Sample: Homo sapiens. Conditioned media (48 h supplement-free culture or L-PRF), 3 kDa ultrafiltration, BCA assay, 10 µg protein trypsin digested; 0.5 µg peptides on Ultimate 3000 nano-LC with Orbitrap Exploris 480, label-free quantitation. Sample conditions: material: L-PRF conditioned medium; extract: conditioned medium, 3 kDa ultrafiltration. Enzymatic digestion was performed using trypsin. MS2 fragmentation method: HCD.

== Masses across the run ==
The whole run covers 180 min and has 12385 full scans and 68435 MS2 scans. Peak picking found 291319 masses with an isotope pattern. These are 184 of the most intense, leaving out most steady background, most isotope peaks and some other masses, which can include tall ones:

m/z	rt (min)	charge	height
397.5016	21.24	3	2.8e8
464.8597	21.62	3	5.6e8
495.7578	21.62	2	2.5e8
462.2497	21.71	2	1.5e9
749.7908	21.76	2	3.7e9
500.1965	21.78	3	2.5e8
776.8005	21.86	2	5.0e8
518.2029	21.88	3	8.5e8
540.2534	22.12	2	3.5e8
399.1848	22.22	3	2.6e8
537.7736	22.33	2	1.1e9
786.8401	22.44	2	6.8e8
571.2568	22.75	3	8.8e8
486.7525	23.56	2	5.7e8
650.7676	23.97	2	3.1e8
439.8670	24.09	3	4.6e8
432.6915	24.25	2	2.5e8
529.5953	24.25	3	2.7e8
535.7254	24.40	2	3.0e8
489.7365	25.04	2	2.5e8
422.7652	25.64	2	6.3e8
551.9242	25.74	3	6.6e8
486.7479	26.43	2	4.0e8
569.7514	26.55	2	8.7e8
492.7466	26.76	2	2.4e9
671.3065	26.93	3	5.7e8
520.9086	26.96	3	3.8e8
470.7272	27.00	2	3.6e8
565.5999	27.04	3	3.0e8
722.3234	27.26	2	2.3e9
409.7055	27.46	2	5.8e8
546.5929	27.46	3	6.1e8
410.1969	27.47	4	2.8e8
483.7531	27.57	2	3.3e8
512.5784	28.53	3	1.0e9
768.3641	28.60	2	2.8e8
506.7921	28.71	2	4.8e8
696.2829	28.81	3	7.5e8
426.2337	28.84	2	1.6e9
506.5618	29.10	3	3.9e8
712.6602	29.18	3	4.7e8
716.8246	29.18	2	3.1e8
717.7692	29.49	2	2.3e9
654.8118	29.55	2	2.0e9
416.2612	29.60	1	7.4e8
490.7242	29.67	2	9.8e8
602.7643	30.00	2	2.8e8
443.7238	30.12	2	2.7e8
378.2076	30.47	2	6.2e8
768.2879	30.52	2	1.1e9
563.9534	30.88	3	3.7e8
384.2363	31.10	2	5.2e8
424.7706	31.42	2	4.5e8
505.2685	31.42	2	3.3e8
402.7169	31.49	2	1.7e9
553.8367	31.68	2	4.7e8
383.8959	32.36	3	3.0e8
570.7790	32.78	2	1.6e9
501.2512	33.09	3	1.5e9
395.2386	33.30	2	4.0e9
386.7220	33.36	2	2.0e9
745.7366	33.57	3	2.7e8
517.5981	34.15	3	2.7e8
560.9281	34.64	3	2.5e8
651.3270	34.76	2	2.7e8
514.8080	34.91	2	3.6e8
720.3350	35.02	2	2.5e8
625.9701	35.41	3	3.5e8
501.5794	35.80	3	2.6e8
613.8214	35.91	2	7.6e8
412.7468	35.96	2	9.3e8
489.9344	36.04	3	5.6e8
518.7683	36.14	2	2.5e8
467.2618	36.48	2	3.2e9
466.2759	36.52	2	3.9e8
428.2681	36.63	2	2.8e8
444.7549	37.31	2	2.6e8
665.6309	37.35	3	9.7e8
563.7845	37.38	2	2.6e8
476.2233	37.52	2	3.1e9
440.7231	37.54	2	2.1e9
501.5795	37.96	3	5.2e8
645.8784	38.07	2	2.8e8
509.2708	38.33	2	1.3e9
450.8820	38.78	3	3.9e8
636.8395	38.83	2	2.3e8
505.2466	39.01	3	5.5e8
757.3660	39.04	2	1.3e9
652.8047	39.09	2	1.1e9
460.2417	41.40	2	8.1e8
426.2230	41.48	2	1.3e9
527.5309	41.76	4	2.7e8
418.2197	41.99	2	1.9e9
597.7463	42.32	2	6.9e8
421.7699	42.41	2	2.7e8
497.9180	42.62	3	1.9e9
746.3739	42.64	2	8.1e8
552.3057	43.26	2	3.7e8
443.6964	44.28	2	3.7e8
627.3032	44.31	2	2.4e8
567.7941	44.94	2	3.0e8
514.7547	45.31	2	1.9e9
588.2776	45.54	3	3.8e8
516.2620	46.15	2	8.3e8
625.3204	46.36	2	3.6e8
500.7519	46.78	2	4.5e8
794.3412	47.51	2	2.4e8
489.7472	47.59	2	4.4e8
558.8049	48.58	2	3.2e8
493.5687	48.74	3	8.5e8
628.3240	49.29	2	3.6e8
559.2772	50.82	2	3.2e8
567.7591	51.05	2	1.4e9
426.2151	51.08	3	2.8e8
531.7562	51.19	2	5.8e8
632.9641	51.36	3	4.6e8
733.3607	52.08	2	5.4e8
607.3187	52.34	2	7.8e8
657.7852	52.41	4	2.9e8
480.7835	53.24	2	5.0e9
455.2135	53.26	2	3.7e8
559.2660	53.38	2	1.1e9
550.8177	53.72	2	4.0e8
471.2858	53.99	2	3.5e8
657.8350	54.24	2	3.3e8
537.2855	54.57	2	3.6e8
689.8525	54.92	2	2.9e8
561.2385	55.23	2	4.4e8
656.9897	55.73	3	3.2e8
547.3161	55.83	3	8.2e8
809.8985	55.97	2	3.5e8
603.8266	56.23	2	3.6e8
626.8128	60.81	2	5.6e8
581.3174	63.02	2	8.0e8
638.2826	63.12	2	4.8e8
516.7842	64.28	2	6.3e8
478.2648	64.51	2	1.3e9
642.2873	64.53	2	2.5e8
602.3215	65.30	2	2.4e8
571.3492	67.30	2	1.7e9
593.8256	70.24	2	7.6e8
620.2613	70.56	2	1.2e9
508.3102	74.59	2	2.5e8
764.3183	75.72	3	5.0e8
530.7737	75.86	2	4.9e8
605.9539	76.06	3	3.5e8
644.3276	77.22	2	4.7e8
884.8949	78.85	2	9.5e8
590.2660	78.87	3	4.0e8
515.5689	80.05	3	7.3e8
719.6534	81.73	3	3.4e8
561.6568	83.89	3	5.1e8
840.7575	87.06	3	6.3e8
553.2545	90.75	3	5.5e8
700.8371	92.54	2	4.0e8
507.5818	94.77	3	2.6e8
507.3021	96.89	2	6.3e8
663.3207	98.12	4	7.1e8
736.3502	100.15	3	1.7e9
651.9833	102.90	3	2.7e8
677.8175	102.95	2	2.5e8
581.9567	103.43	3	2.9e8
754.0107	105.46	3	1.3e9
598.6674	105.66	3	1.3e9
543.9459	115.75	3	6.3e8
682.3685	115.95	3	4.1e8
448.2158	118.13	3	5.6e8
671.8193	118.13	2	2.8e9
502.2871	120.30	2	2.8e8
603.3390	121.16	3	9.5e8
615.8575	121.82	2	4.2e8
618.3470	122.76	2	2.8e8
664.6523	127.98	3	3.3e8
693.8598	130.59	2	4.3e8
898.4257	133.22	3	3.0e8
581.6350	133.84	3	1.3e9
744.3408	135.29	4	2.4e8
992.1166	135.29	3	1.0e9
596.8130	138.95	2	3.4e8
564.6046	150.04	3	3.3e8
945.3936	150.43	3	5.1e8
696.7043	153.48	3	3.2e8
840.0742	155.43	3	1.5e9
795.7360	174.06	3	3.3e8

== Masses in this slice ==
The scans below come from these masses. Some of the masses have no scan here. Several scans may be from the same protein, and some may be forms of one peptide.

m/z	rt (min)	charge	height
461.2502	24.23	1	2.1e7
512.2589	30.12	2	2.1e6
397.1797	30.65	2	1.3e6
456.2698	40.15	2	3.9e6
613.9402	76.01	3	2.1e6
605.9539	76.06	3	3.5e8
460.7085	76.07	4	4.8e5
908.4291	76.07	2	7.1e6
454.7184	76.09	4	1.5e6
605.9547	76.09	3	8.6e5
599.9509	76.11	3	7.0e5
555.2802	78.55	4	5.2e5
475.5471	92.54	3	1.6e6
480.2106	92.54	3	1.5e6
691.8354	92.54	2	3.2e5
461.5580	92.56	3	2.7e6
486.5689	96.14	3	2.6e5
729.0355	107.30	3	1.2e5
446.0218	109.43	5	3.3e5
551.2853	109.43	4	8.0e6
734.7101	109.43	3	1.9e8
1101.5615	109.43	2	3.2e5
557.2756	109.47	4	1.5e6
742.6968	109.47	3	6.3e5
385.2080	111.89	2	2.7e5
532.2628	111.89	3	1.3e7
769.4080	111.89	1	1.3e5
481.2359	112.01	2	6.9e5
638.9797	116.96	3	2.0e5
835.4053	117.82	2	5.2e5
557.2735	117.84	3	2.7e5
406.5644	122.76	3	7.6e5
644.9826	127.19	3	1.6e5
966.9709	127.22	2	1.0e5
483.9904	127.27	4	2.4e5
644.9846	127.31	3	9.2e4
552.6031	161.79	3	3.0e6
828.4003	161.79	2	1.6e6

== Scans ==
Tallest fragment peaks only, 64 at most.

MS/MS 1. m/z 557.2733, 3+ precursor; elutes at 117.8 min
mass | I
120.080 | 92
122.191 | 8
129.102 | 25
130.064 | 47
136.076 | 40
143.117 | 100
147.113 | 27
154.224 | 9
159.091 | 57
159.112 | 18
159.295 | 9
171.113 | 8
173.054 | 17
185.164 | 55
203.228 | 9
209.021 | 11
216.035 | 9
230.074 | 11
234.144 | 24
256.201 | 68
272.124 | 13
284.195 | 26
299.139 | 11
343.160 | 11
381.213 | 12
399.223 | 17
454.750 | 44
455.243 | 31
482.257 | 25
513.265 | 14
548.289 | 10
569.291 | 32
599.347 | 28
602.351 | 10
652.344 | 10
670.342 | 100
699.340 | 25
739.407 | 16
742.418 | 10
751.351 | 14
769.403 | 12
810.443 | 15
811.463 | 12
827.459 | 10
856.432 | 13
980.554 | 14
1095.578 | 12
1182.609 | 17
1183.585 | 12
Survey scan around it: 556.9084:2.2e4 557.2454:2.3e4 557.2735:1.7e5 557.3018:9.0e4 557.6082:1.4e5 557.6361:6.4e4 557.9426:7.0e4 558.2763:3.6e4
Fragment matches:
y1	147.113
y2	234.144
y3	381.213
y4	482.257
y5	569.291
y6	670.342
y7	769.403
y8	856.432
b1	171.113
b2	284.195
b3	399.223
b4	513.265
b5	699.340
y1-H2O	129.102
a1	143.117
a2	256.201
int. DN	230.074
int. LDN	343.160
Imm-F	120.080
Imm-W	159.091
Putative peptide: [Carbamidomethyl]-LLDNWDSVTSTFSK 90%
From: Apolipoprotein A-I (APOA1, P02647)

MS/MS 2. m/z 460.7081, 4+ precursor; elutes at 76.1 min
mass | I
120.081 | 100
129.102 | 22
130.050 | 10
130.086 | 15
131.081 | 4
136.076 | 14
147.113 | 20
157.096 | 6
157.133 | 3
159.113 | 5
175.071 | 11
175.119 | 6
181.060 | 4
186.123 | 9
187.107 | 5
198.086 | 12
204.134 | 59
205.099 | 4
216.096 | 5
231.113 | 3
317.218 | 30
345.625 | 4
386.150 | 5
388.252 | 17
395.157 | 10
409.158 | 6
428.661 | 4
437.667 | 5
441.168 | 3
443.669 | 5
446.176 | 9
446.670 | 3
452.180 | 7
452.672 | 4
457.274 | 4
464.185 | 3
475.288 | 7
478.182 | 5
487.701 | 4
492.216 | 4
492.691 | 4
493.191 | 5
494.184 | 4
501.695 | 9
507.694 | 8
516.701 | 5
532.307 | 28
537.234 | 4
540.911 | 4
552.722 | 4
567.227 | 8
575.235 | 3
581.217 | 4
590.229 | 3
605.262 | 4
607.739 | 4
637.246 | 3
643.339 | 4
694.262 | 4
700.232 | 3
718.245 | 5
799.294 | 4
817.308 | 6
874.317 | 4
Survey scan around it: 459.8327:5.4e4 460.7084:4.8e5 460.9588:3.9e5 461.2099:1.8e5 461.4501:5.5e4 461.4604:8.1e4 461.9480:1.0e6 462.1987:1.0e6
Fragment matches:
y1	147.113
y2	204.134
y3	317.218
y3++	159.113
y4	388.252
y5	475.288
y6	532.307
b6	718.245
b7	817.308
b7++	409.158
b8++	452.672
b9++	516.701
b10++	590.229
y1-H2O	129.102
y1-NH3	130.086
y2-H2O	186.123
y2-NH3	187.107
y5-H2O	457.274
y7-H2O	643.339
b6-H2O	700.232
b7-H2O	799.294
b8-H2O++	443.669
b9-H2O++	507.694
int. SQ-H2O	198.086
int. SQ	216.096
int. GRDY	492.216
Imm-F	120.081
Imm-Y	136.076
Putative peptide: DSGRDYVSQFEGSALGK plus an aluminium ion in place of three protons (+23.958 Da), site not determined 90%
From: Apolipoprotein A-I (APOA1, P02647)

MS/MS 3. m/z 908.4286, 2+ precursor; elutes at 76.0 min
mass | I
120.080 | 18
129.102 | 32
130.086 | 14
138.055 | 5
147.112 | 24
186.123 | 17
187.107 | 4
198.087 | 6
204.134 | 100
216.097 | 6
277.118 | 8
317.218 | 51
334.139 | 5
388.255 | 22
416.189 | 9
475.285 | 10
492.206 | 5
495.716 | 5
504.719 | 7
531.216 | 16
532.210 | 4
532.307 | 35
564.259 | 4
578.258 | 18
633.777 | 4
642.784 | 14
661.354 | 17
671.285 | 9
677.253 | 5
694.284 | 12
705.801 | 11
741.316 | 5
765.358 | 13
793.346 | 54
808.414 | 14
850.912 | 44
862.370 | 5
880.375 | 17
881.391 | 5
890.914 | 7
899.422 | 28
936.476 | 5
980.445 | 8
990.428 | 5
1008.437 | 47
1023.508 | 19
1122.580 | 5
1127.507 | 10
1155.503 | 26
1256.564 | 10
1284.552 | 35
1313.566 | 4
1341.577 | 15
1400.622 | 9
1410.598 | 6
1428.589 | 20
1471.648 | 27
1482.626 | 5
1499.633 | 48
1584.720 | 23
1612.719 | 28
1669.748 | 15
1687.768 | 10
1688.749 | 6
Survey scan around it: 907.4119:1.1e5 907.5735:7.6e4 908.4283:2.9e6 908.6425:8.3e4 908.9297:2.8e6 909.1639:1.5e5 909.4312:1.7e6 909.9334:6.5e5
Compared with scan 2, this peptide measures about 23.96 Da lighter. Recurring here: scan 2's y1, y2, y3, y4, y5 and y6. Shifted by that mass, divided by the ion's charge: scan 2's b6 to 694.284, b7 to 793.346, b9++ to 504.719, b10++ to 578.258.
Fragment matches:
y1	147.112
y2	204.134
y3	317.218
y4	388.255
y5	475.285
y6	532.307
y7	661.354
y8	808.414
y9	936.476
y10	1023.508
y11	1122.580
y16++	850.912
b4	416.189
b5	531.216
b6	694.284
b7	793.346
b8	880.375
b9	1008.437
b9++	504.719
b10	1155.503
b10++	578.258
b11	1284.552
b11++	642.784
b12	1341.577
b12++	671.285
b13	1428.589
b14	1499.633
b15	1612.719
b16	1669.748
y1-H2O	129.102
y1-NH3	130.086
y2-H2O	186.123
y2-NH3	187.107
b6-NH3	677.253
b8-H2O	862.370
b9-H2O	990.428
b9-H2O++	495.716
b11-H2O++	633.777
b13-H2O	1410.598
b13-H2O++	705.801
b14-NH3	1482.626
b14-H2O++	741.316
a9	980.445
a10	1127.507
a12	1313.566
a14	1471.648
a15	1584.720
prec-H2O++	899.422
int. SQ-H2O	198.087
int. SQ	216.097
int. FE	277.118
int. FEG	334.139
int. SQFE	492.206
Imm-F	120.080
Putative peptide: DSGRDYVSQFEGSALGK 99%
From: Apolipoprotein A-I (APOA1, P02647)

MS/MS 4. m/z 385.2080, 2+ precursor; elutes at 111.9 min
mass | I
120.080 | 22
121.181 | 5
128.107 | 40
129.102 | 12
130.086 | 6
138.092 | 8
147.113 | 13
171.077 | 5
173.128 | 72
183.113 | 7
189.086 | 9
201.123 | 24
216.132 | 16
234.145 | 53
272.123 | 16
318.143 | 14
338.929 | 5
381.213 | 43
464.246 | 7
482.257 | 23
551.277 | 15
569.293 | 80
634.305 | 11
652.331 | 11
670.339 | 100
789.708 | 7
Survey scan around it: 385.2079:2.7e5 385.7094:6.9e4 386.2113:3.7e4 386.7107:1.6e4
Against scan 1, the neutral mass is about 900.40 Da lighter. The peaks in common include scan 1's y1, y2, y3, y4, y5 and y6.
Fragment matches:
y1	147.113
y2	234.145
y3	381.213
y4	482.257
y5	569.293
y6	670.339
b2	201.123
y1-H2O	129.102
y1-NH3	130.086
y2-H2O	216.132
y4-H2O	464.246
y5-H2O	551.277
y6-H2O	652.331
b2-H2O	183.113
a2	173.128
int. TS-H2O	171.077
int. TS	189.086
Imm-F	120.080
Putative peptide: VTSTFSK 99%
From: Apolipoprotein A-I (APOA1, P02647)

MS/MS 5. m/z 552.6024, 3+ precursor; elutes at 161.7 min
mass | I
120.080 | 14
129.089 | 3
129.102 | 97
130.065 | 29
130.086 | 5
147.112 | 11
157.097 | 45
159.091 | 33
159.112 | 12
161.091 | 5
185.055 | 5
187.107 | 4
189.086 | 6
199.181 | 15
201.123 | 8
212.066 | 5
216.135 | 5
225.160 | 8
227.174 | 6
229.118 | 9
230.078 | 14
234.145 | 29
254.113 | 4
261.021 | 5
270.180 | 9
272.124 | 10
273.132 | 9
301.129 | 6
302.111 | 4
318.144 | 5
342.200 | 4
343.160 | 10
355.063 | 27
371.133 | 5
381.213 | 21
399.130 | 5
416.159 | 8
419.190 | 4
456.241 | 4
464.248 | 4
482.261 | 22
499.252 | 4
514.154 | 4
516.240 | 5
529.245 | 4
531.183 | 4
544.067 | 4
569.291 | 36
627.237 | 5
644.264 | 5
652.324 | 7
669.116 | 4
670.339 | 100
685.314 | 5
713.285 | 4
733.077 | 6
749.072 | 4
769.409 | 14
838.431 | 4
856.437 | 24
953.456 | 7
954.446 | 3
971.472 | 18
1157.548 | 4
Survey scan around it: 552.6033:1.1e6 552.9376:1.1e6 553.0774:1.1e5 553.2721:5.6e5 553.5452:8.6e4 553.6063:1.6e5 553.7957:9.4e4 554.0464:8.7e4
Against scan 1, this peptide measures about 14.01 Da lighter. Recurring here: scan 1's y1, y2, y3, y4, y5, y6, y7 and y8. Moved by the same mass: that scan's b1 to 157.097, b2 to 270.180, b4 to 499.252.
Fragment matches:
y1	147.112
y2	234.145
y3	381.213
y4	482.261
y5	569.291
y6	670.339
y7	769.409
y8	856.437
y9	971.472
y10	1157.548
b1	157.097
b2	270.180
b4	499.252
y1-NH3	130.086
y2-H2O	216.135
y4-H2O	464.248
y6-H2O	652.324
y8-H2O	838.431
y9-H2O	953.456
y9-NH3	954.446
a1	129.102
int. SV-CO	159.112
int. TS-CO	161.091
int. SV	187.107
int. TS	189.086
int. VT	201.123
int. LD	229.118
int. DN	230.078
int. NW-CO	273.132
int. NW	301.129
int. WD	302.111
int. LDN	343.160
int. DNW	416.159
int. DNWD	531.183
Imm-F	120.080
Imm-W	159.091
Putative peptide: [Carbamyl]-LLDNWDSVTSTFSK 85%; none of these 15%
From: Apolipoprotein A-I (APOA1, P02647)

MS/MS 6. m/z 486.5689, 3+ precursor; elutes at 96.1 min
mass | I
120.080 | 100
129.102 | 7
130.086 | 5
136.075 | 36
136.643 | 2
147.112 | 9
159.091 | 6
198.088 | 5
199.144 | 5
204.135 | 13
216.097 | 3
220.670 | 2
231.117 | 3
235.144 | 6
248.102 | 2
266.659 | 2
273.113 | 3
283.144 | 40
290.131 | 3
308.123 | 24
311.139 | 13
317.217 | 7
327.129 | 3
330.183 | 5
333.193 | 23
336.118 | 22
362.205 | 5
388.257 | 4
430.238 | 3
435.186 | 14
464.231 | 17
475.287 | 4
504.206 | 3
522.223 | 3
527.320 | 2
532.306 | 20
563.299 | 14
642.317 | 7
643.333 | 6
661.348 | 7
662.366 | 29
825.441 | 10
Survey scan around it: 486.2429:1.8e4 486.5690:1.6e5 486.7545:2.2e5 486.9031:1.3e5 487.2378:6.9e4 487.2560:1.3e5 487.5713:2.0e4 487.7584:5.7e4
Compared with scan 3, the neutral mass is about 358.16 Da lighter. Shared peaks include that scan's y1, y2, y3, y4, y5, y6 and y7. Moved by the same mass: scan 3's b6 to 336.118 (b2 here), b7 to 435.186 (b3 here), b8 to 522.223 (b4 here).
Fragment matches:
y1	147.112
y2	204.135
y3	317.217
y4	388.257
y5	475.287
y6	532.306
y6++	266.659
y7	661.348
y12++	643.333
b2	336.118
b3	435.186
b4	522.223
y1-H2O	129.102
y1-NH3	130.086
b4-H2O	504.206
a2	308.123
int. SQ-H2O	198.088
int. SQ	216.097
Imm-F	120.080
Imm-Y	136.075
Putative peptide: [Carbamidomethyl]-DYVSQFEGSALGK 60%; none of these 40%
From: Apolipoprotein A-I (APOA1, P02647), if the peptide is right

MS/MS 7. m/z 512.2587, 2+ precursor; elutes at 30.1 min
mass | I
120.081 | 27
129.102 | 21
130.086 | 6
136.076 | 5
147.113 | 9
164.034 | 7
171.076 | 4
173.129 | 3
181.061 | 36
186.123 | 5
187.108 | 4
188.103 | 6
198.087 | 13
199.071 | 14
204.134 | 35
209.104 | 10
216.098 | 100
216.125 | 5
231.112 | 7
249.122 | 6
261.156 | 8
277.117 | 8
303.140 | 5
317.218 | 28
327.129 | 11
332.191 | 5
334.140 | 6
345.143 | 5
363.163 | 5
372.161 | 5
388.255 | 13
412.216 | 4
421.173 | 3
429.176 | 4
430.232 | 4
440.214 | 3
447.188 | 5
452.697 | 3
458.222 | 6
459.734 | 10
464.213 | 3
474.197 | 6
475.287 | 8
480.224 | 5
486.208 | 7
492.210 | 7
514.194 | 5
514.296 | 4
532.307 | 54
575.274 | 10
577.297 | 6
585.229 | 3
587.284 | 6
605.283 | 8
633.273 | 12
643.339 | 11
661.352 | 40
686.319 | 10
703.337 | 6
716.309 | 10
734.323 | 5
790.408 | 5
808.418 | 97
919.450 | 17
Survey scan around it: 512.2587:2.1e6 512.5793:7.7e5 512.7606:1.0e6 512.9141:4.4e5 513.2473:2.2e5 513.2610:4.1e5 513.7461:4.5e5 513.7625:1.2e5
Relative to scan 3, the neutral mass is about 792.34 Da lighter. The peaks in common include scan 3's y1, y2, y3, y4, y5, y6, y7 and y8. Shifted by that mass: scan 3's b9 to 216.098 (b2 here), b10 to 363.163 (b3 here), b11 to 492.210 (b4 here).
Fragment matches:
y1	147.113
y2	204.134
y3	317.218
y4	388.255
y5	475.287
y6	532.307
y7	661.352
y8	808.418
b2	216.098
b3	363.163
b4	492.210
y1-H2O	129.102
y1-NH3	130.086
y2-H2O	186.123
y2-NH3	187.108
y6-H2O	514.296
y7-H2O	643.339
y8-H2O	790.408
y9-NH3	919.450
y9-H2O++	459.734
b2-H2O	198.087
b2-NH3	199.071
b4-H2O	474.197
a2	188.103
a4	464.213
int. FE-CO	249.122
int. FE	277.117
int. FEG	334.140
int. FEGS	421.173
Imm-F	120.081
Putative peptide: SQFEGSALGK 99%
From: Apolipoprotein A-I (APOA1, P02647)

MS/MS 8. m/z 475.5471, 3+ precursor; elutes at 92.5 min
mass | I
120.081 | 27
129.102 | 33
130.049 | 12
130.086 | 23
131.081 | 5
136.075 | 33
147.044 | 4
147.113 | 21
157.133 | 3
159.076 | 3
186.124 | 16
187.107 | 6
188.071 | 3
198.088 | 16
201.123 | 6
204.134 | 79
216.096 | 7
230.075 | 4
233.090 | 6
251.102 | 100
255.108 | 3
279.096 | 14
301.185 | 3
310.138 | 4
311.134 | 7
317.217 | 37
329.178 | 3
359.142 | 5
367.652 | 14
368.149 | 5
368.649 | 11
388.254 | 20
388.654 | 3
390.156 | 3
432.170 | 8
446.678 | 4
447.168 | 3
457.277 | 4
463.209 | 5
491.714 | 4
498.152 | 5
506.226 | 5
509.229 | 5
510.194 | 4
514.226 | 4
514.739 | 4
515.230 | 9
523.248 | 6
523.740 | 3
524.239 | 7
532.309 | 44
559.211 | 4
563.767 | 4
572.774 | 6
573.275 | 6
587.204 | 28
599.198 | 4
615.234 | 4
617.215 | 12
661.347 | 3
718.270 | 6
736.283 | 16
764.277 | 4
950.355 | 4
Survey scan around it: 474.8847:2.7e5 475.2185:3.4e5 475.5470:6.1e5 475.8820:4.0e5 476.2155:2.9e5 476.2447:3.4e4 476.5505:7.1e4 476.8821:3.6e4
Fragment matches: none made
Putative peptide: none found

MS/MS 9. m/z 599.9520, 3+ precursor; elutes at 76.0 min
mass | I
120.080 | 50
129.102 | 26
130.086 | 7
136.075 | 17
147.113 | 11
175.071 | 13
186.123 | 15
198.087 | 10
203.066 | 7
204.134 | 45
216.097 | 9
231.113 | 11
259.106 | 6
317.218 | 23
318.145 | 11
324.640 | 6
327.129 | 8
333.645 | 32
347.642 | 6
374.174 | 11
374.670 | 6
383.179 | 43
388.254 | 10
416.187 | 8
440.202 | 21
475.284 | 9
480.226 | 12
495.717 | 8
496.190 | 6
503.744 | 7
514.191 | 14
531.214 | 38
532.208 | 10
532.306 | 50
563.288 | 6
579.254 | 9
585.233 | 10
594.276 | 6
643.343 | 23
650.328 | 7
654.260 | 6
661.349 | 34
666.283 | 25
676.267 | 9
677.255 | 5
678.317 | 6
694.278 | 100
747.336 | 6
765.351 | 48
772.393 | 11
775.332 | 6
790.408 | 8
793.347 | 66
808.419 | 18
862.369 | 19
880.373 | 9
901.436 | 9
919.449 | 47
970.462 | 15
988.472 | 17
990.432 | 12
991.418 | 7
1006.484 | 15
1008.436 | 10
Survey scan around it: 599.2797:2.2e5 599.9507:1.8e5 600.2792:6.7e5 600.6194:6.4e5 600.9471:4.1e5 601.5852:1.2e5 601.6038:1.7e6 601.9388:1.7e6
Relative to scan 3, the neutral mass is about 18.01 Da lighter. The peaks in common include scan 3's y1, y2, y3, y4, y5, y6, y7 and y8. Moved by the same mass, divided by the ion's charge: that scan's b8 to 862.369, b9 to 990.432, b9++ to 495.717.
Fragment matches:
y1	147.113
y2	204.134
y3	317.218
y4	388.254
y5	475.284
y6	532.306
y7	661.349
y8	808.419
b2	203.066
b4	416.187
b5	531.214
b6	694.278
b6++	347.642
b7	793.347
b8	862.369
b9	990.432
b9++	495.717
y1-H2O	129.102
y1-NH3	130.086
y2-H2O	186.123
y7-H2O	643.343
y8-H2O	790.408
y9-NH3	919.449
y10-NH3	988.472
b5-NH3	514.191
b6-H2O	676.267
b6-NH3	677.255
b7-H2O	775.332
a2	175.071
a6	666.283
a7	765.351
prec-NH3+++	594.276
int. S[Dehydrated]Q	198.087
int. GSA	216.097
Imm-F	120.080
Imm-Y	136.075
Putative peptide: DSGRDYVS[Dehydrated]QFEGSALGK 80%; none of these 20%
From: Apolipoprotein A-I (APOA1, P02647), if the peptide is right

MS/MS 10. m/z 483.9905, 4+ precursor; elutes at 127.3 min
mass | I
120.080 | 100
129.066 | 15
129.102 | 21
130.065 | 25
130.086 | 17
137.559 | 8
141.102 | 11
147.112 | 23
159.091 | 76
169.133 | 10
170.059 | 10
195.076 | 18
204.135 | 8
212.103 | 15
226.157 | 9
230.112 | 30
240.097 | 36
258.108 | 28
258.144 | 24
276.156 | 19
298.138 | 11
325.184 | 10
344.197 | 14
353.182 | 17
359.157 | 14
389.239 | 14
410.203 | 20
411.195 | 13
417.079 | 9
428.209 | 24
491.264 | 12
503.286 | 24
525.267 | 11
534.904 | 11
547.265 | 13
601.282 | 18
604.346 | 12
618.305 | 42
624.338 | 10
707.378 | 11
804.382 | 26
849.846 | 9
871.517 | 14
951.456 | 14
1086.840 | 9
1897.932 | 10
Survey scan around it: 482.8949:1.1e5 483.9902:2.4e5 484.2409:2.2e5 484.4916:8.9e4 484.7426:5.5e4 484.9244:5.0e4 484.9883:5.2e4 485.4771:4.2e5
Fragment matches:
y1	147.112
y2	276.156
y3	389.239
y4	503.286
y5	618.305
y6	804.382
y7	951.456
b2	258.108
b4	428.209
b5	525.267
b6	624.338
y1-H2O	129.102
y1-NH3	130.086
y2-H2O	258.144
y5-NH3	601.282
b2-H2O	240.097
b3-H2O	353.182
b4-H2O	410.203
b7-H2O	707.378
a2	230.112
int. TQE	359.157
Imm-F	120.080
Imm-W	159.091
Putative peptide: EQLGPVTQEFWDNLEK 99%
From: Apolipoprotein A-I (APOA1, P02647)

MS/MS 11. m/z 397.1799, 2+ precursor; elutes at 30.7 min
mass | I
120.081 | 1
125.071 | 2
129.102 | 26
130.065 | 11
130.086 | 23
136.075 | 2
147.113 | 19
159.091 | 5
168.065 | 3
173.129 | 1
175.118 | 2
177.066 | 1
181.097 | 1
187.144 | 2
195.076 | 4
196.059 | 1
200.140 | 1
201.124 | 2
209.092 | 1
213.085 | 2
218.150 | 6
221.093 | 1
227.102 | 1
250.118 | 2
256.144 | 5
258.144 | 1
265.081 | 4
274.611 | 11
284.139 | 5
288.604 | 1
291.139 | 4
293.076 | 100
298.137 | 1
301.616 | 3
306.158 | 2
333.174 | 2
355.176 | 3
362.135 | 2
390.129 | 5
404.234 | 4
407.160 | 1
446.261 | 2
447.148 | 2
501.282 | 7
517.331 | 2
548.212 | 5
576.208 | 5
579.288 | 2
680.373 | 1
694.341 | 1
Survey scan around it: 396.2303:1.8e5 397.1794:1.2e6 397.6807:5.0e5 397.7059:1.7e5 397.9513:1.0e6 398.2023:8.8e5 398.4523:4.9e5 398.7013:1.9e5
Fragment matches: none made
Putative peptide: none found

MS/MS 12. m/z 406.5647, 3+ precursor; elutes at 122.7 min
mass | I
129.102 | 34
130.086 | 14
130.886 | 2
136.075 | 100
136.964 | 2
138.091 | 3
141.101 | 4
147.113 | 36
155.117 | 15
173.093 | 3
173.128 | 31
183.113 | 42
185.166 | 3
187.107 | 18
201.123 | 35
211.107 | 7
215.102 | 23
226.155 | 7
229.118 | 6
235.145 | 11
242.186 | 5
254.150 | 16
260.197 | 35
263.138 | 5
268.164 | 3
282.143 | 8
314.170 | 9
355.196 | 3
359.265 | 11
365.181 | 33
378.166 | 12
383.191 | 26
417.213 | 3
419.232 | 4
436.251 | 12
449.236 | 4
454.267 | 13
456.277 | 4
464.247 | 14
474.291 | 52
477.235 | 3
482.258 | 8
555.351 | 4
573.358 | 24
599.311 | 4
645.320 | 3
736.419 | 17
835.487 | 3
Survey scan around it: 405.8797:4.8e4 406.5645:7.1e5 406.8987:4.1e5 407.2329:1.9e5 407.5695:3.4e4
Fragment matches:
y1	147.113
y2	260.197
y3	359.265
y4	474.291
y5	573.358
y6	736.419
y7	835.487
b2	211.107
b3	282.143
b4	383.191
b5	482.258
b6	645.320
y1-H2O	129.102
y1-NH3	130.086
y2-H2O	242.186
y4-H2O	456.277
y5-H2O	555.351
b4-H2O	365.181
b5-H2O	464.247
a2	183.113
a3	254.150
a4	355.196
a5	454.267
int. AT	173.093
int. TV-CO	173.128
int. VD-CO	187.107
int. TV	201.123
int. VD	215.102
int. VY-CO	235.145
int. VY	263.138
int. VDV	314.170
int. YVD	378.166
int. VYVD	477.235
Imm-Y	136.075
Putative peptide: D[Dehydrated]LATVYVDVLK 50%; DLAT[Dehydrated]VYVDVLK 35%; none of these 15%
Same sequence; the site is what is uncertain.
From: Apolipoprotein A-I (APOA1, P02647)

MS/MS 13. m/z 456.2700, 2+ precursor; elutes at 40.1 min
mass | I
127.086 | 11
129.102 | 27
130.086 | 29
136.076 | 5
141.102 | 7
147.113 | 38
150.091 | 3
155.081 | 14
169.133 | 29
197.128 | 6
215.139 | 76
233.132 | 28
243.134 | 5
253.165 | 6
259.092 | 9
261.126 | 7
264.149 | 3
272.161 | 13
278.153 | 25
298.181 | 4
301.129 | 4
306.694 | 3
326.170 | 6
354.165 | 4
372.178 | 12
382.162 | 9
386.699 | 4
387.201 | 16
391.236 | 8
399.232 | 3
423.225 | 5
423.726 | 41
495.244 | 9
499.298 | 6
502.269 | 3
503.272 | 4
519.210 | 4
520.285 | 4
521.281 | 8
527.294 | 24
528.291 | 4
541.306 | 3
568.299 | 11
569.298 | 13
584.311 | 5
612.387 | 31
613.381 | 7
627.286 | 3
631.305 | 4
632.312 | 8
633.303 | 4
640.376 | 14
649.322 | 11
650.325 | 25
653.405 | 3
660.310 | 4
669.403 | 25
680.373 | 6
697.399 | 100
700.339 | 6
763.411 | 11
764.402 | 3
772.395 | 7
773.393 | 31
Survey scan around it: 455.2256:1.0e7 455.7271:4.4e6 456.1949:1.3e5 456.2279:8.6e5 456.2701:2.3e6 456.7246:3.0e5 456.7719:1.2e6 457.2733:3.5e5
Fragment matches:
y2	215.139
y3	272.161
b3	399.232
b4	527.294
b4++	264.149
b5	640.376
b6	697.399
y2-H2O	197.128
b2-NH3	253.165
b6-NH3	680.373
a4	499.298
a5	612.387
a6	669.403
Putative peptide: LREQLGPV 95%
From: Apolipoprotein A-I (APOA1, P02647)

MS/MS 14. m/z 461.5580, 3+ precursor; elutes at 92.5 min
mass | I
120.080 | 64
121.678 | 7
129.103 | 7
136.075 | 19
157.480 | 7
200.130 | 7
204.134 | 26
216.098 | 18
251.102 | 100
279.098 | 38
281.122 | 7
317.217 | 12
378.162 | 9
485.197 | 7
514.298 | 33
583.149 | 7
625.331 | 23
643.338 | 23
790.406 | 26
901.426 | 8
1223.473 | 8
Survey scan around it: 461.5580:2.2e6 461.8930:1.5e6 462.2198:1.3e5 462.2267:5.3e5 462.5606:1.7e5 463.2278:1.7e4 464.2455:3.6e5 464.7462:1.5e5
Fragment matches:
y2	204.134
y3	317.217
y6	514.298
y7	643.338
y8	790.406
b2	279.098
b3	378.162
y1-H2O	129.103
y7-H2O	625.331
y9-NH3	901.426
a2	251.102
int. SQ	216.098
Imm-F	120.080
Imm-Y	136.075
Putative peptide: DYVSQFEGS[Dehydrated]ALGK 85%; none of these 15%
From: Apolipoprotein A-I (APOA1, P02647)

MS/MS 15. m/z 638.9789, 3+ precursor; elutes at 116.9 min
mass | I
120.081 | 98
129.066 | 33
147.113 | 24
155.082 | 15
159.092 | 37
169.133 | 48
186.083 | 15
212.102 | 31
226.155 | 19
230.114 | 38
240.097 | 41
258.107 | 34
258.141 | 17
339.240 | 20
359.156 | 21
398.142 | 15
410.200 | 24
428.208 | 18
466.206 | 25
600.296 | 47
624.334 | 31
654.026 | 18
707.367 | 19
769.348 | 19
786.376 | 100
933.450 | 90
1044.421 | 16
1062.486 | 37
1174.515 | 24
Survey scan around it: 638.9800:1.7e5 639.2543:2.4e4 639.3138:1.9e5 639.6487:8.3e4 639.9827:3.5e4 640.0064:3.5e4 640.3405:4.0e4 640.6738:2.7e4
Against scan 10, this peptide measures about 18.02 Da lighter. The peaks in common include that scan's b2, b4, b6 and y1. Shifted by that mass: scan 10's y5 to 600.296, y6 to 786.376, y7 to 933.450.
Fragment matches:
y1	147.113
y5	600.296
y6	786.376
y7	933.450
y8	1062.486
b2	258.107
b4	428.208
b6	624.334
y2-H2O	258.141
y6-NH3	769.348
b2-H2O	240.097
b4-H2O	410.200
b7-H2O	707.367
a2	230.114
int. GP	155.082
int. TQE	359.156
int. WD[Dehydrated]N	398.142
Imm-F	120.081
Imm-W	159.092
Putative peptide: EQLGPVTQEFWD[Dehydrated]NLEK 55%; EQLGPVTQEFWDNLE[Dehydrated]K 30%
Same sequence; the site is what is uncertain.
From: Apolipoprotein A-I (APOA1, P02647)

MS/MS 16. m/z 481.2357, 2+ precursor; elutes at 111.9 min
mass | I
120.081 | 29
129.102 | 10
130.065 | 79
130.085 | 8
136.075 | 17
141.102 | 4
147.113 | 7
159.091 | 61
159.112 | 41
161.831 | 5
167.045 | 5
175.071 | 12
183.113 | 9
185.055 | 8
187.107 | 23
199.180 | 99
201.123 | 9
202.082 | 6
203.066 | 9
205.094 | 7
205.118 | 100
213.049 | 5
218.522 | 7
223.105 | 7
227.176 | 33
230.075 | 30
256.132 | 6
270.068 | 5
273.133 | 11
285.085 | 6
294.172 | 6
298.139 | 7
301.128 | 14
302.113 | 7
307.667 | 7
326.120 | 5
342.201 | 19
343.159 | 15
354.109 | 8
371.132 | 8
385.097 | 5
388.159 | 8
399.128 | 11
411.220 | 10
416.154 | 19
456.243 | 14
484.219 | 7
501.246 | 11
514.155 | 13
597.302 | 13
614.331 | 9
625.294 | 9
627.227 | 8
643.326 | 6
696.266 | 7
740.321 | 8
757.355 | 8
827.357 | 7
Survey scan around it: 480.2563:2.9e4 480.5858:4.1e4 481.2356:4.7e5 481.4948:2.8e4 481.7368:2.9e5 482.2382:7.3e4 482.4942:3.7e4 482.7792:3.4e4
Fragment matches:
y2	205.118
b2	227.176
b3	342.201
b4	456.243
b6	757.355
y2-H2O	187.107
b5-NH3	625.294
b6-NH3	740.321
b7-NH3	827.357
a2	199.180
int. DS-CO	175.071
int. DS-H2O	185.055
int. DN-CO	202.082
int. DS	203.066
int. DN	230.075
int. NW-CO	273.133
int. NW	301.128
int. WD	302.113
int. LDN	343.159
int. DNW	416.154
Imm-W	159.091
Putative peptide: LLDNWDSV 95%
From: Apolipoprotein A-I (APOA1, P02647)

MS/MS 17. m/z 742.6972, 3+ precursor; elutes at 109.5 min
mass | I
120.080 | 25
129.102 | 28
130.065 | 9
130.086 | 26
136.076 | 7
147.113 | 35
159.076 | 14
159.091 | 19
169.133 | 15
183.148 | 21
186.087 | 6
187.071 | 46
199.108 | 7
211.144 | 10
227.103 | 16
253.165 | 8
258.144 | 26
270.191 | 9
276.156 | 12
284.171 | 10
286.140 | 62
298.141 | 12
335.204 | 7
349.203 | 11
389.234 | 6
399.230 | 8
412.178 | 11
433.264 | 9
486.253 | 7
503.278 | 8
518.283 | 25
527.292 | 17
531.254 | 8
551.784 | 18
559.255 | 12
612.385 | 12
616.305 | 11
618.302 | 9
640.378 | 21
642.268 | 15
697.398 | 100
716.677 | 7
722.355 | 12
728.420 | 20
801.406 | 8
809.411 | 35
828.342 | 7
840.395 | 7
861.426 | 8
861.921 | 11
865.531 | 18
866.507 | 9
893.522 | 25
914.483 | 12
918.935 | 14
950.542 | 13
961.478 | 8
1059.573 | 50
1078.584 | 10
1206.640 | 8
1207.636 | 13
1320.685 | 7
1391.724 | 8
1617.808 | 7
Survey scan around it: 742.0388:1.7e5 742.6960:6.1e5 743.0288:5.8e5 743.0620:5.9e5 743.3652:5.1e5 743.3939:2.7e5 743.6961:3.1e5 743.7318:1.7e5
Relative to scan 10, this peptide measures about 293.14 Da heavier. Shared peaks include scan 10's y1, y2, y3 and y4.
Fragment matches:
y1	147.113
y2	276.156
y3	389.234
y4	503.278
y5	642.268
y6	828.342
b2	270.191
b3	399.230
b4	527.292
b5	640.378
b6	697.398
b6++	349.203
b8	893.522
y1-H2O	129.102
y1-NH3	130.086
y2-H2O	258.144
y4-NH3	486.253
b2-NH3	253.165
a5	612.385
Imm-F	120.080
Imm-W	159.091
Putative peptide: LREQLGPVTQEFWDNLEK plus an aluminium ion in place of three protons (+23.958 Da), site not determined 90%
From: Apolipoprotein A-I (APOA1, P02647)

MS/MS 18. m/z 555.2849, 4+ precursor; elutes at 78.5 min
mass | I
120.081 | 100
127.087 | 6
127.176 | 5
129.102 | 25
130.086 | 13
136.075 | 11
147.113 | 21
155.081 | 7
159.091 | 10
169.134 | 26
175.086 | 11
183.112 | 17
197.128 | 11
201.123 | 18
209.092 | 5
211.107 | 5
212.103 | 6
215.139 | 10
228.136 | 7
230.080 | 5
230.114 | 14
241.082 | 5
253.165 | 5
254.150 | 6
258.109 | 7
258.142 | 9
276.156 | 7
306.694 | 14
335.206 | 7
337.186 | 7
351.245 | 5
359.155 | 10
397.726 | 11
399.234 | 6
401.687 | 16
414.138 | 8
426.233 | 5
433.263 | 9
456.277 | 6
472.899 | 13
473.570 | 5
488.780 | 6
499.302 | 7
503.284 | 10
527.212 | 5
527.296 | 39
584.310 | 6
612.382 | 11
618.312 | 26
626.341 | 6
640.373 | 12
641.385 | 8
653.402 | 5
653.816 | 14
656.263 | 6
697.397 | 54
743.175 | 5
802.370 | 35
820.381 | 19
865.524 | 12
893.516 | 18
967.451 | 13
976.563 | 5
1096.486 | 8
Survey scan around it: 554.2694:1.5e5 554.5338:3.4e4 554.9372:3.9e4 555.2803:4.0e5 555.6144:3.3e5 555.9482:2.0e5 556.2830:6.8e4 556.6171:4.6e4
Against scan 17, this peptide measures about 7.96 Da lighter. Recurring here: that scan's b3, b4, b5, b6, b8, y1, y2 and y4. Moved by the same mass: that scan's y6 to 820.381.
Fragment matches:
y1	147.113
y2	276.156
y4	503.284
y5	618.312
y6	820.381
y7	967.451
y8	1096.486
b3	399.234
b4	527.296
b5	640.373
b6	697.397
b7++	397.726
b8	893.516
b11++	626.341
y1-H2O	129.102
y1-NH3	130.086
y2-H2O	258.142
y6-H2O	802.370
y6-H2O++	401.687
b2-NH3	253.165
b2-NH3++	127.087
b9-H2O	976.563
b9-H2O++	488.780
a5	612.382
a8	865.524
int. GP	155.081
int. PV-CO	169.134
int. VT-H2O	183.112
int. PV	197.128
int. VT	201.123
int. TQ-H2O	212.103
int. NL	228.136
int. TQ	230.114
int. GPV	254.150
int. EQ	258.109
int. TQE	359.155
int. PVTQ	426.233
Imm-F	120.081
Imm-W	159.091
Putative peptide: LREQLGPVTQEFW[Oxidation]DNLEK 90%
From: Apolipoprotein A-I (APOA1, P02647)

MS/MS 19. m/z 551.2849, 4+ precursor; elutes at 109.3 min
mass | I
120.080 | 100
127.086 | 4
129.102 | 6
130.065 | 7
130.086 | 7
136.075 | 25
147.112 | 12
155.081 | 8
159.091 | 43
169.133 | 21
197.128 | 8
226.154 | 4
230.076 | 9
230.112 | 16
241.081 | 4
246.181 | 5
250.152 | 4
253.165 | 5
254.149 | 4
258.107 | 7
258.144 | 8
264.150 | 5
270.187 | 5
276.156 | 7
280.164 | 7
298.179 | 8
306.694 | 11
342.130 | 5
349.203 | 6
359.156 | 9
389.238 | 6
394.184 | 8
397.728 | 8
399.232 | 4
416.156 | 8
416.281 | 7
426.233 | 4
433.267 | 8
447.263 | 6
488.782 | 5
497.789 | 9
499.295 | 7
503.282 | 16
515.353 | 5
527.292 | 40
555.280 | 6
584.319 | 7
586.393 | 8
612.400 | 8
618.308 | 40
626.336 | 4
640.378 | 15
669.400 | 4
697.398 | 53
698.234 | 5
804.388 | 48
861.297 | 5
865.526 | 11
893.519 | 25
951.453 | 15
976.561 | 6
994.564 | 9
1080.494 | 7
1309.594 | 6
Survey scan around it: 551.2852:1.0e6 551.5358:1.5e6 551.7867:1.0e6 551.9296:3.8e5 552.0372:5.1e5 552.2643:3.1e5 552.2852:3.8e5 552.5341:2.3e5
Compared with scan 18, this peptide measures about 16.00 Da lighter. The peaks in common include that scan's b6, b7++, b8, b11++, y1, y2, y4 and y5. Moved by the same mass: scan 18's y6 to 804.388, y7 to 951.453, y8 to 1080.494.
Fragment matches:
y1	147.112
y2	276.156
y3	389.238
y4	503.282
y5	618.308
y6	804.388
y7	951.453
y8	1080.494
y10	1309.594
b3	399.232
b4	527.292
b4++	264.150
b5	640.378
b6	697.398
b6++	349.203
b7++	397.728
b8	893.519
b8++	447.263
b9	994.564
b9++	497.789
b11++	626.336
y1-H2O	129.102
y1-NH3	130.086
y2-H2O	258.144
y6-NH3++	394.184
b2-NH3	253.165
b2-NH3++	127.086
b9-H2O	976.561
b9-H2O++	488.782
a4	499.295
a6	669.400
a8	865.526
int. GP	155.081
int. PV-CO	169.133
int. PV	197.128
int. DN	230.076
int. TQ	230.112
int. GPV	254.149
int. EQ	258.107
int. TQE	359.156
int. WDN	416.156
int. PVTQ	426.233
int. PVTQE	555.280
Imm-F	120.080
Imm-W	159.091
Putative peptide: LREQLGPVTQEFWDNLEK 99%
From: Apolipoprotein A-I (APOA1, P02647)

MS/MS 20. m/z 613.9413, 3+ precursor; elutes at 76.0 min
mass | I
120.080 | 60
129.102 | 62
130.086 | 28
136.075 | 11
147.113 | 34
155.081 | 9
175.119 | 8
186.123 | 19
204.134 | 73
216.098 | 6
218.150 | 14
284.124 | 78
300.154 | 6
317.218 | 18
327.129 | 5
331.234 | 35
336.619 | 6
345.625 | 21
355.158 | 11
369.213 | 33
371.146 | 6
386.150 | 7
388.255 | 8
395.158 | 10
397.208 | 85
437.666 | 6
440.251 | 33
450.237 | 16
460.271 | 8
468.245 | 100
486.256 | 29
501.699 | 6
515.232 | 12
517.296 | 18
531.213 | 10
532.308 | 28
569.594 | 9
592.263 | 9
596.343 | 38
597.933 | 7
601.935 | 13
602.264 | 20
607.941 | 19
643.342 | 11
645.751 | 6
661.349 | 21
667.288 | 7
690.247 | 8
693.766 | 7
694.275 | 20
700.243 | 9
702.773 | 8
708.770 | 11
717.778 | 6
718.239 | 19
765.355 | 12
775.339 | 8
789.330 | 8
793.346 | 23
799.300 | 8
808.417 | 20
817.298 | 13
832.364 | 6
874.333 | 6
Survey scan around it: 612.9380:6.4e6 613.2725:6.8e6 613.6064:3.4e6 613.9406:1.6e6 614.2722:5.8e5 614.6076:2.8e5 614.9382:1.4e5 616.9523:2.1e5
The same neutral mass as scan 2, at another charge and at about the same time. A modification may sit on another residue here, which would move the fragments between the two sites. Recurring here: that scan's b6, b7, y1, y2, y3, y4 and y6.
Fragment matches:
y1	147.113
y2	204.134
y3	317.218
y4	388.255
y6	532.308
y7	661.349
y8	808.417
b6	718.239
b7	817.298
y1-H2O	129.102
y1-NH3	130.086
y2-H2O	186.123
y7-H2O	643.342
b7-H2O	799.300
b11-H2O++	645.751
b13-H2O++	717.778
prec-H2O+++	607.941
int. GSA	216.098
Imm-F	120.080
Imm-Y	136.075
Putative peptide: DSGRDYVSQFEGSALGK and an aluminium ion in place of three protons (+23.958 Da), position not fixed by the fragments 90%
From: Apolipoprotein A-I (APOA1, P02647)

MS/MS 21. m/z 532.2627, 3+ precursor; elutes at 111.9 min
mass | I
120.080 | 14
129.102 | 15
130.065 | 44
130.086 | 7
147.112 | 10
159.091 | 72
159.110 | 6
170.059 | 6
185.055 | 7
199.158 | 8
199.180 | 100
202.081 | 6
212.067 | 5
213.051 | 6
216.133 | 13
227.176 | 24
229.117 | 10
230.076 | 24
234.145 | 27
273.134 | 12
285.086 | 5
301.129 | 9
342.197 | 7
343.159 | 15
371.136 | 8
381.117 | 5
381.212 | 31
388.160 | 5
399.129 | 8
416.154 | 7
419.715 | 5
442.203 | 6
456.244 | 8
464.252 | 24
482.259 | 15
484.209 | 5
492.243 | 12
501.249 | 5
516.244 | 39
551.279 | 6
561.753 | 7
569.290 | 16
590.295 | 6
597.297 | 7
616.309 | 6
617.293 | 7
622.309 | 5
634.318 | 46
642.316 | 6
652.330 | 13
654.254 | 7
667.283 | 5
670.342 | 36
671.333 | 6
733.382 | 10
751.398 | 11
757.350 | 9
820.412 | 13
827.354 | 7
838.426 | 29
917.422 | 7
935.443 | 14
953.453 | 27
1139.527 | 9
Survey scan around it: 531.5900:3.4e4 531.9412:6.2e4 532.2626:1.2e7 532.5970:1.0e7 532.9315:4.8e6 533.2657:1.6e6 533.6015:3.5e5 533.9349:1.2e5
Against scan 1, the neutral mass is about 75.03 Da lighter. The peaks in common include that scan's y1, y2, y3, y4 and y5.
Fragment matches:
y1	147.112
y2	234.145
y3	381.212
y4	482.259
y5	569.290
y6	652.330
y7	751.398
y8	838.426
y8++	419.715
y9	953.453
y10	1139.527
b2	227.176
b3	342.197
b4	456.244
b5	642.316
b6	757.350
y1-H2O	129.102
y1-NH3	130.086
y2-H2O	216.133
y4-H2O	464.252
y5-H2O	551.279
y6-H2O	634.318
y7-H2O	733.382
y8-H2O	820.412
y9-H2O	935.443
y10-NH3++	561.753
b7-NH3	827.354
a2	199.180
int. DN-CO	202.081
int. LD	229.117
int. DN	230.076
int. NW-CO	273.134
int. NW	301.129
int. LDN	343.159
int. DNW	416.154
Imm-F	120.080
Imm-W	159.091
Putative peptide: LLDNWDSVT[Dehydrated]STFSK 70%; LLDNWDS[Dehydrated]VTSTFSK 10%; none of these 20%
Same sequence; the site is what is uncertain.
From: Apolipoprotein A-I (APOA1, P02647), if the peptide is right

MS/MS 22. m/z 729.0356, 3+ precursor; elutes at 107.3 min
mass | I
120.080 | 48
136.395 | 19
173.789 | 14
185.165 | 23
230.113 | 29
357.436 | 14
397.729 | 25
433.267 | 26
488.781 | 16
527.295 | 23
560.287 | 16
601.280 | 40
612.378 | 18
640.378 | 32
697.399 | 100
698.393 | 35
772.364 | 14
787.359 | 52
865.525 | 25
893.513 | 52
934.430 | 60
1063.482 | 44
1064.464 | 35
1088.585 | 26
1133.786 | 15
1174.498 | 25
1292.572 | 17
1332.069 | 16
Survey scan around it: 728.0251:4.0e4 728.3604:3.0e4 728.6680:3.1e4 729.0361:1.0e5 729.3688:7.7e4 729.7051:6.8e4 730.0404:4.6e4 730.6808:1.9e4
Compared with scan 19, this peptide measures about 17.03 Da lighter. The peaks in common include scan 19's b4, b5, b6, b7++ and b8. Moved by the same mass: that scan's y5 to 601.280, y6 to 787.359, y7 to 934.430, y8 to 1063.482, y10 to 1292.572.
Fragment matches:
y5	601.280
y6	787.359
y7	934.430
y8	1063.482
y10	1292.572
b4	527.295
b5	640.378
b6	697.399
b7++	397.729
b8	893.513
y9-NH3	1174.498
b9-H2O++	488.781
a5	612.378
a8	865.525
int. TQ	230.113
Imm-F	120.080
Putative peptide: LREQLGPVTQEFWDN[Ammonia-loss]LEK 70%; none of these 30%
From: Apolipoprotein A-I (APOA1, P02647), if the peptide is right

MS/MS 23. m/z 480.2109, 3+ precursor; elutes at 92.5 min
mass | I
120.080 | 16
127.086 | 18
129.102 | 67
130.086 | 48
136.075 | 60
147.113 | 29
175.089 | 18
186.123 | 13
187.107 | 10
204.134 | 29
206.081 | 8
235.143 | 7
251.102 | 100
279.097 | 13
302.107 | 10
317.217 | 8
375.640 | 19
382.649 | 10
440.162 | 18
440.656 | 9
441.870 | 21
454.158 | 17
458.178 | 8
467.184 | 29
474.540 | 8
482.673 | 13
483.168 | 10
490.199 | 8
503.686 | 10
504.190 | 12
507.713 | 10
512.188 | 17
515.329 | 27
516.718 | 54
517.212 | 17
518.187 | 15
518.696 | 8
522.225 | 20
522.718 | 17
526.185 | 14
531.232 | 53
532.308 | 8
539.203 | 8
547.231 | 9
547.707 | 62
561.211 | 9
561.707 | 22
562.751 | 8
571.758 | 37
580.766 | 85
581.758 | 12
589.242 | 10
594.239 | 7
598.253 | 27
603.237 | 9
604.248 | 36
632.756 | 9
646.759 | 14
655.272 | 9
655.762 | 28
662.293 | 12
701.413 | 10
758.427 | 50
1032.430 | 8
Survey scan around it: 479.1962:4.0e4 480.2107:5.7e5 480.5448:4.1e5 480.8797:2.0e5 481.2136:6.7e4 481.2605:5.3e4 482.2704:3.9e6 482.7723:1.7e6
Against scan 14, this peptide measures about 55.96 Da heavier. Recurring here: scan 14's b2, y2 and y3.
Fragment matches:
y1	147.113
y2	204.134
y3	317.217
y6	532.308
y10++	531.232
y11++	580.766
y12++	662.293
y12+++	441.870
b2	279.097
y1-H2O	129.102
y1-NH3	130.086
y2-H2O	186.123
y2-NH3	187.107
y10-H2O++	522.225
y10-NH3++	522.718
y11-H2O++	571.758
a2	251.102
Imm-F	120.080
Imm-Y	136.075
Putative peptide: DYVSQFEGSALGK + a calcium ion in place of two protons (+37.947 Da) (site open) 90%
From: Apolipoprotein A-I (APOA1, P02647)

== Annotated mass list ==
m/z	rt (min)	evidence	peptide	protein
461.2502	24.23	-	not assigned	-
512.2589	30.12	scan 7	SQFEGSALGK	APOA1
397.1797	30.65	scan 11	not assigned	-
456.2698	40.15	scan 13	LREQLGPV	APOA1
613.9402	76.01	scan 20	DSGRDYVSQFEGSALGK with an aluminium ion in place of three protons (+23.958 Da); the site is not settled	APOA1
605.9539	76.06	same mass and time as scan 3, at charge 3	DSGRDYVSQFEGSALGK	APOA1
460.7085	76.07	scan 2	DSGRDYVSQFEGSALGK plus an aluminium ion in place of three protons (+23.958 Da), site not determined	APOA1
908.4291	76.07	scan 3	DSGRDYVSQFEGSALGK	APOA1
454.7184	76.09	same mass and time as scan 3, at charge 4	DSGRDYVSQFEGSALGK	APOA1
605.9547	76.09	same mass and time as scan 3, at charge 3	DSGRDYVSQFEGSALGK	APOA1
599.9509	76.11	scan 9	DSGRDYVS[Dehydrated]QFEGSALGK (uncertain)	APOA1, if the peptide is right
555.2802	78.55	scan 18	LREQLGPVTQEFW[Oxidation]DNLEK	APOA1
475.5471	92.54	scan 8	not assigned	-
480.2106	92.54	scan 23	DYVSQFEGSALGK, carrying a calcium ion in place of two protons (+37.947 Da) at an undetermined site	APOA1
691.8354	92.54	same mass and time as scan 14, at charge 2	DYVSQFEGS[Dehydrated]ALGK	APOA1
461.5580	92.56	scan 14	DYVSQFEGS[Dehydrated]ALGK	APOA1
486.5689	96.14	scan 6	[Carbamidomethyl]-DYVSQFEGSALGK (uncertain)	APOA1, if the peptide is right
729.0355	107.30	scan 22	LREQLGPVTQEFWDN[Ammonia-loss]LEK (uncertain)	APOA1, if the peptide is right
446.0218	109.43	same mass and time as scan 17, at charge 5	LREQLGPVTQEFWDNLEK + an aluminium ion in place of three protons (+23.958 Da) (site open)	APOA1
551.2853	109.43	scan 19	LREQLGPVTQEFWDNLEK	APOA1
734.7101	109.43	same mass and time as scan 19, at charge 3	LREQLGPVTQEFWDNLEK	APOA1
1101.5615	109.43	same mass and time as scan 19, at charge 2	LREQLGPVTQEFWDNLEK	APOA1
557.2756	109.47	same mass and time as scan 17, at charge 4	LREQLGPVTQEFWDNLEK with an aluminium ion in place of three protons (+23.958 Da); the site is not settled	APOA1
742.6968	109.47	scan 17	LREQLGPVTQEFWDNLEK plus an aluminium ion in place of three protons (+23.958 Da), site not determined	APOA1
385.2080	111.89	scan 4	VTSTFSK	APOA1
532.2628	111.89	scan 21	LLDNWDSVT[Dehydrated]STFSK (uncertain)	APOA1, if the peptide is right
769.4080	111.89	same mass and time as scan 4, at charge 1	VTSTFSK	APOA1
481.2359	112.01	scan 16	LLDNWDSV	APOA1
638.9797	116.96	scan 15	EQLGPVTQEFWD[Dehydrated]NLEK (site uncertain)	APOA1
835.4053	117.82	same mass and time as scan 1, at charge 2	[Carbamidomethyl]-LLDNWDSVTSTFSK	APOA1
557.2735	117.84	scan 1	[Carbamidomethyl]-LLDNWDSVTSTFSK	APOA1
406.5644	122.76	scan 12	D[Dehydrated]LATVYVDVLK (site uncertain)	APOA1
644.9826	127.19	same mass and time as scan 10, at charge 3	EQLGPVTQEFWDNLEK	APOA1
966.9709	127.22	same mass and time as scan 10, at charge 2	EQLGPVTQEFWDNLEK	APOA1
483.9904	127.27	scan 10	EQLGPVTQEFWDNLEK	APOA1
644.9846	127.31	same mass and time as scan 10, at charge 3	EQLGPVTQEFWDNLEK	APOA1
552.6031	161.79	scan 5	[Carbamyl]-LLDNWDSVTSTFSK	APOA1
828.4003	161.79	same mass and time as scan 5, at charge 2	[Carbamyl]-LLDNWDSVTSTFSK	APOA1

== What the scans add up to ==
- Scans 1, 2, 3, 4, 5, 7, 10, 12, 13, 14, 15, 16, 17, 18, 19, 20 and 23: 10 peptides of Apolipoprotein A-I (APOA1, P02647). These scans cover residues 37-64 and 70-101 of its 267 residues. Scans 6, 9, 21 and 22 may belong here too.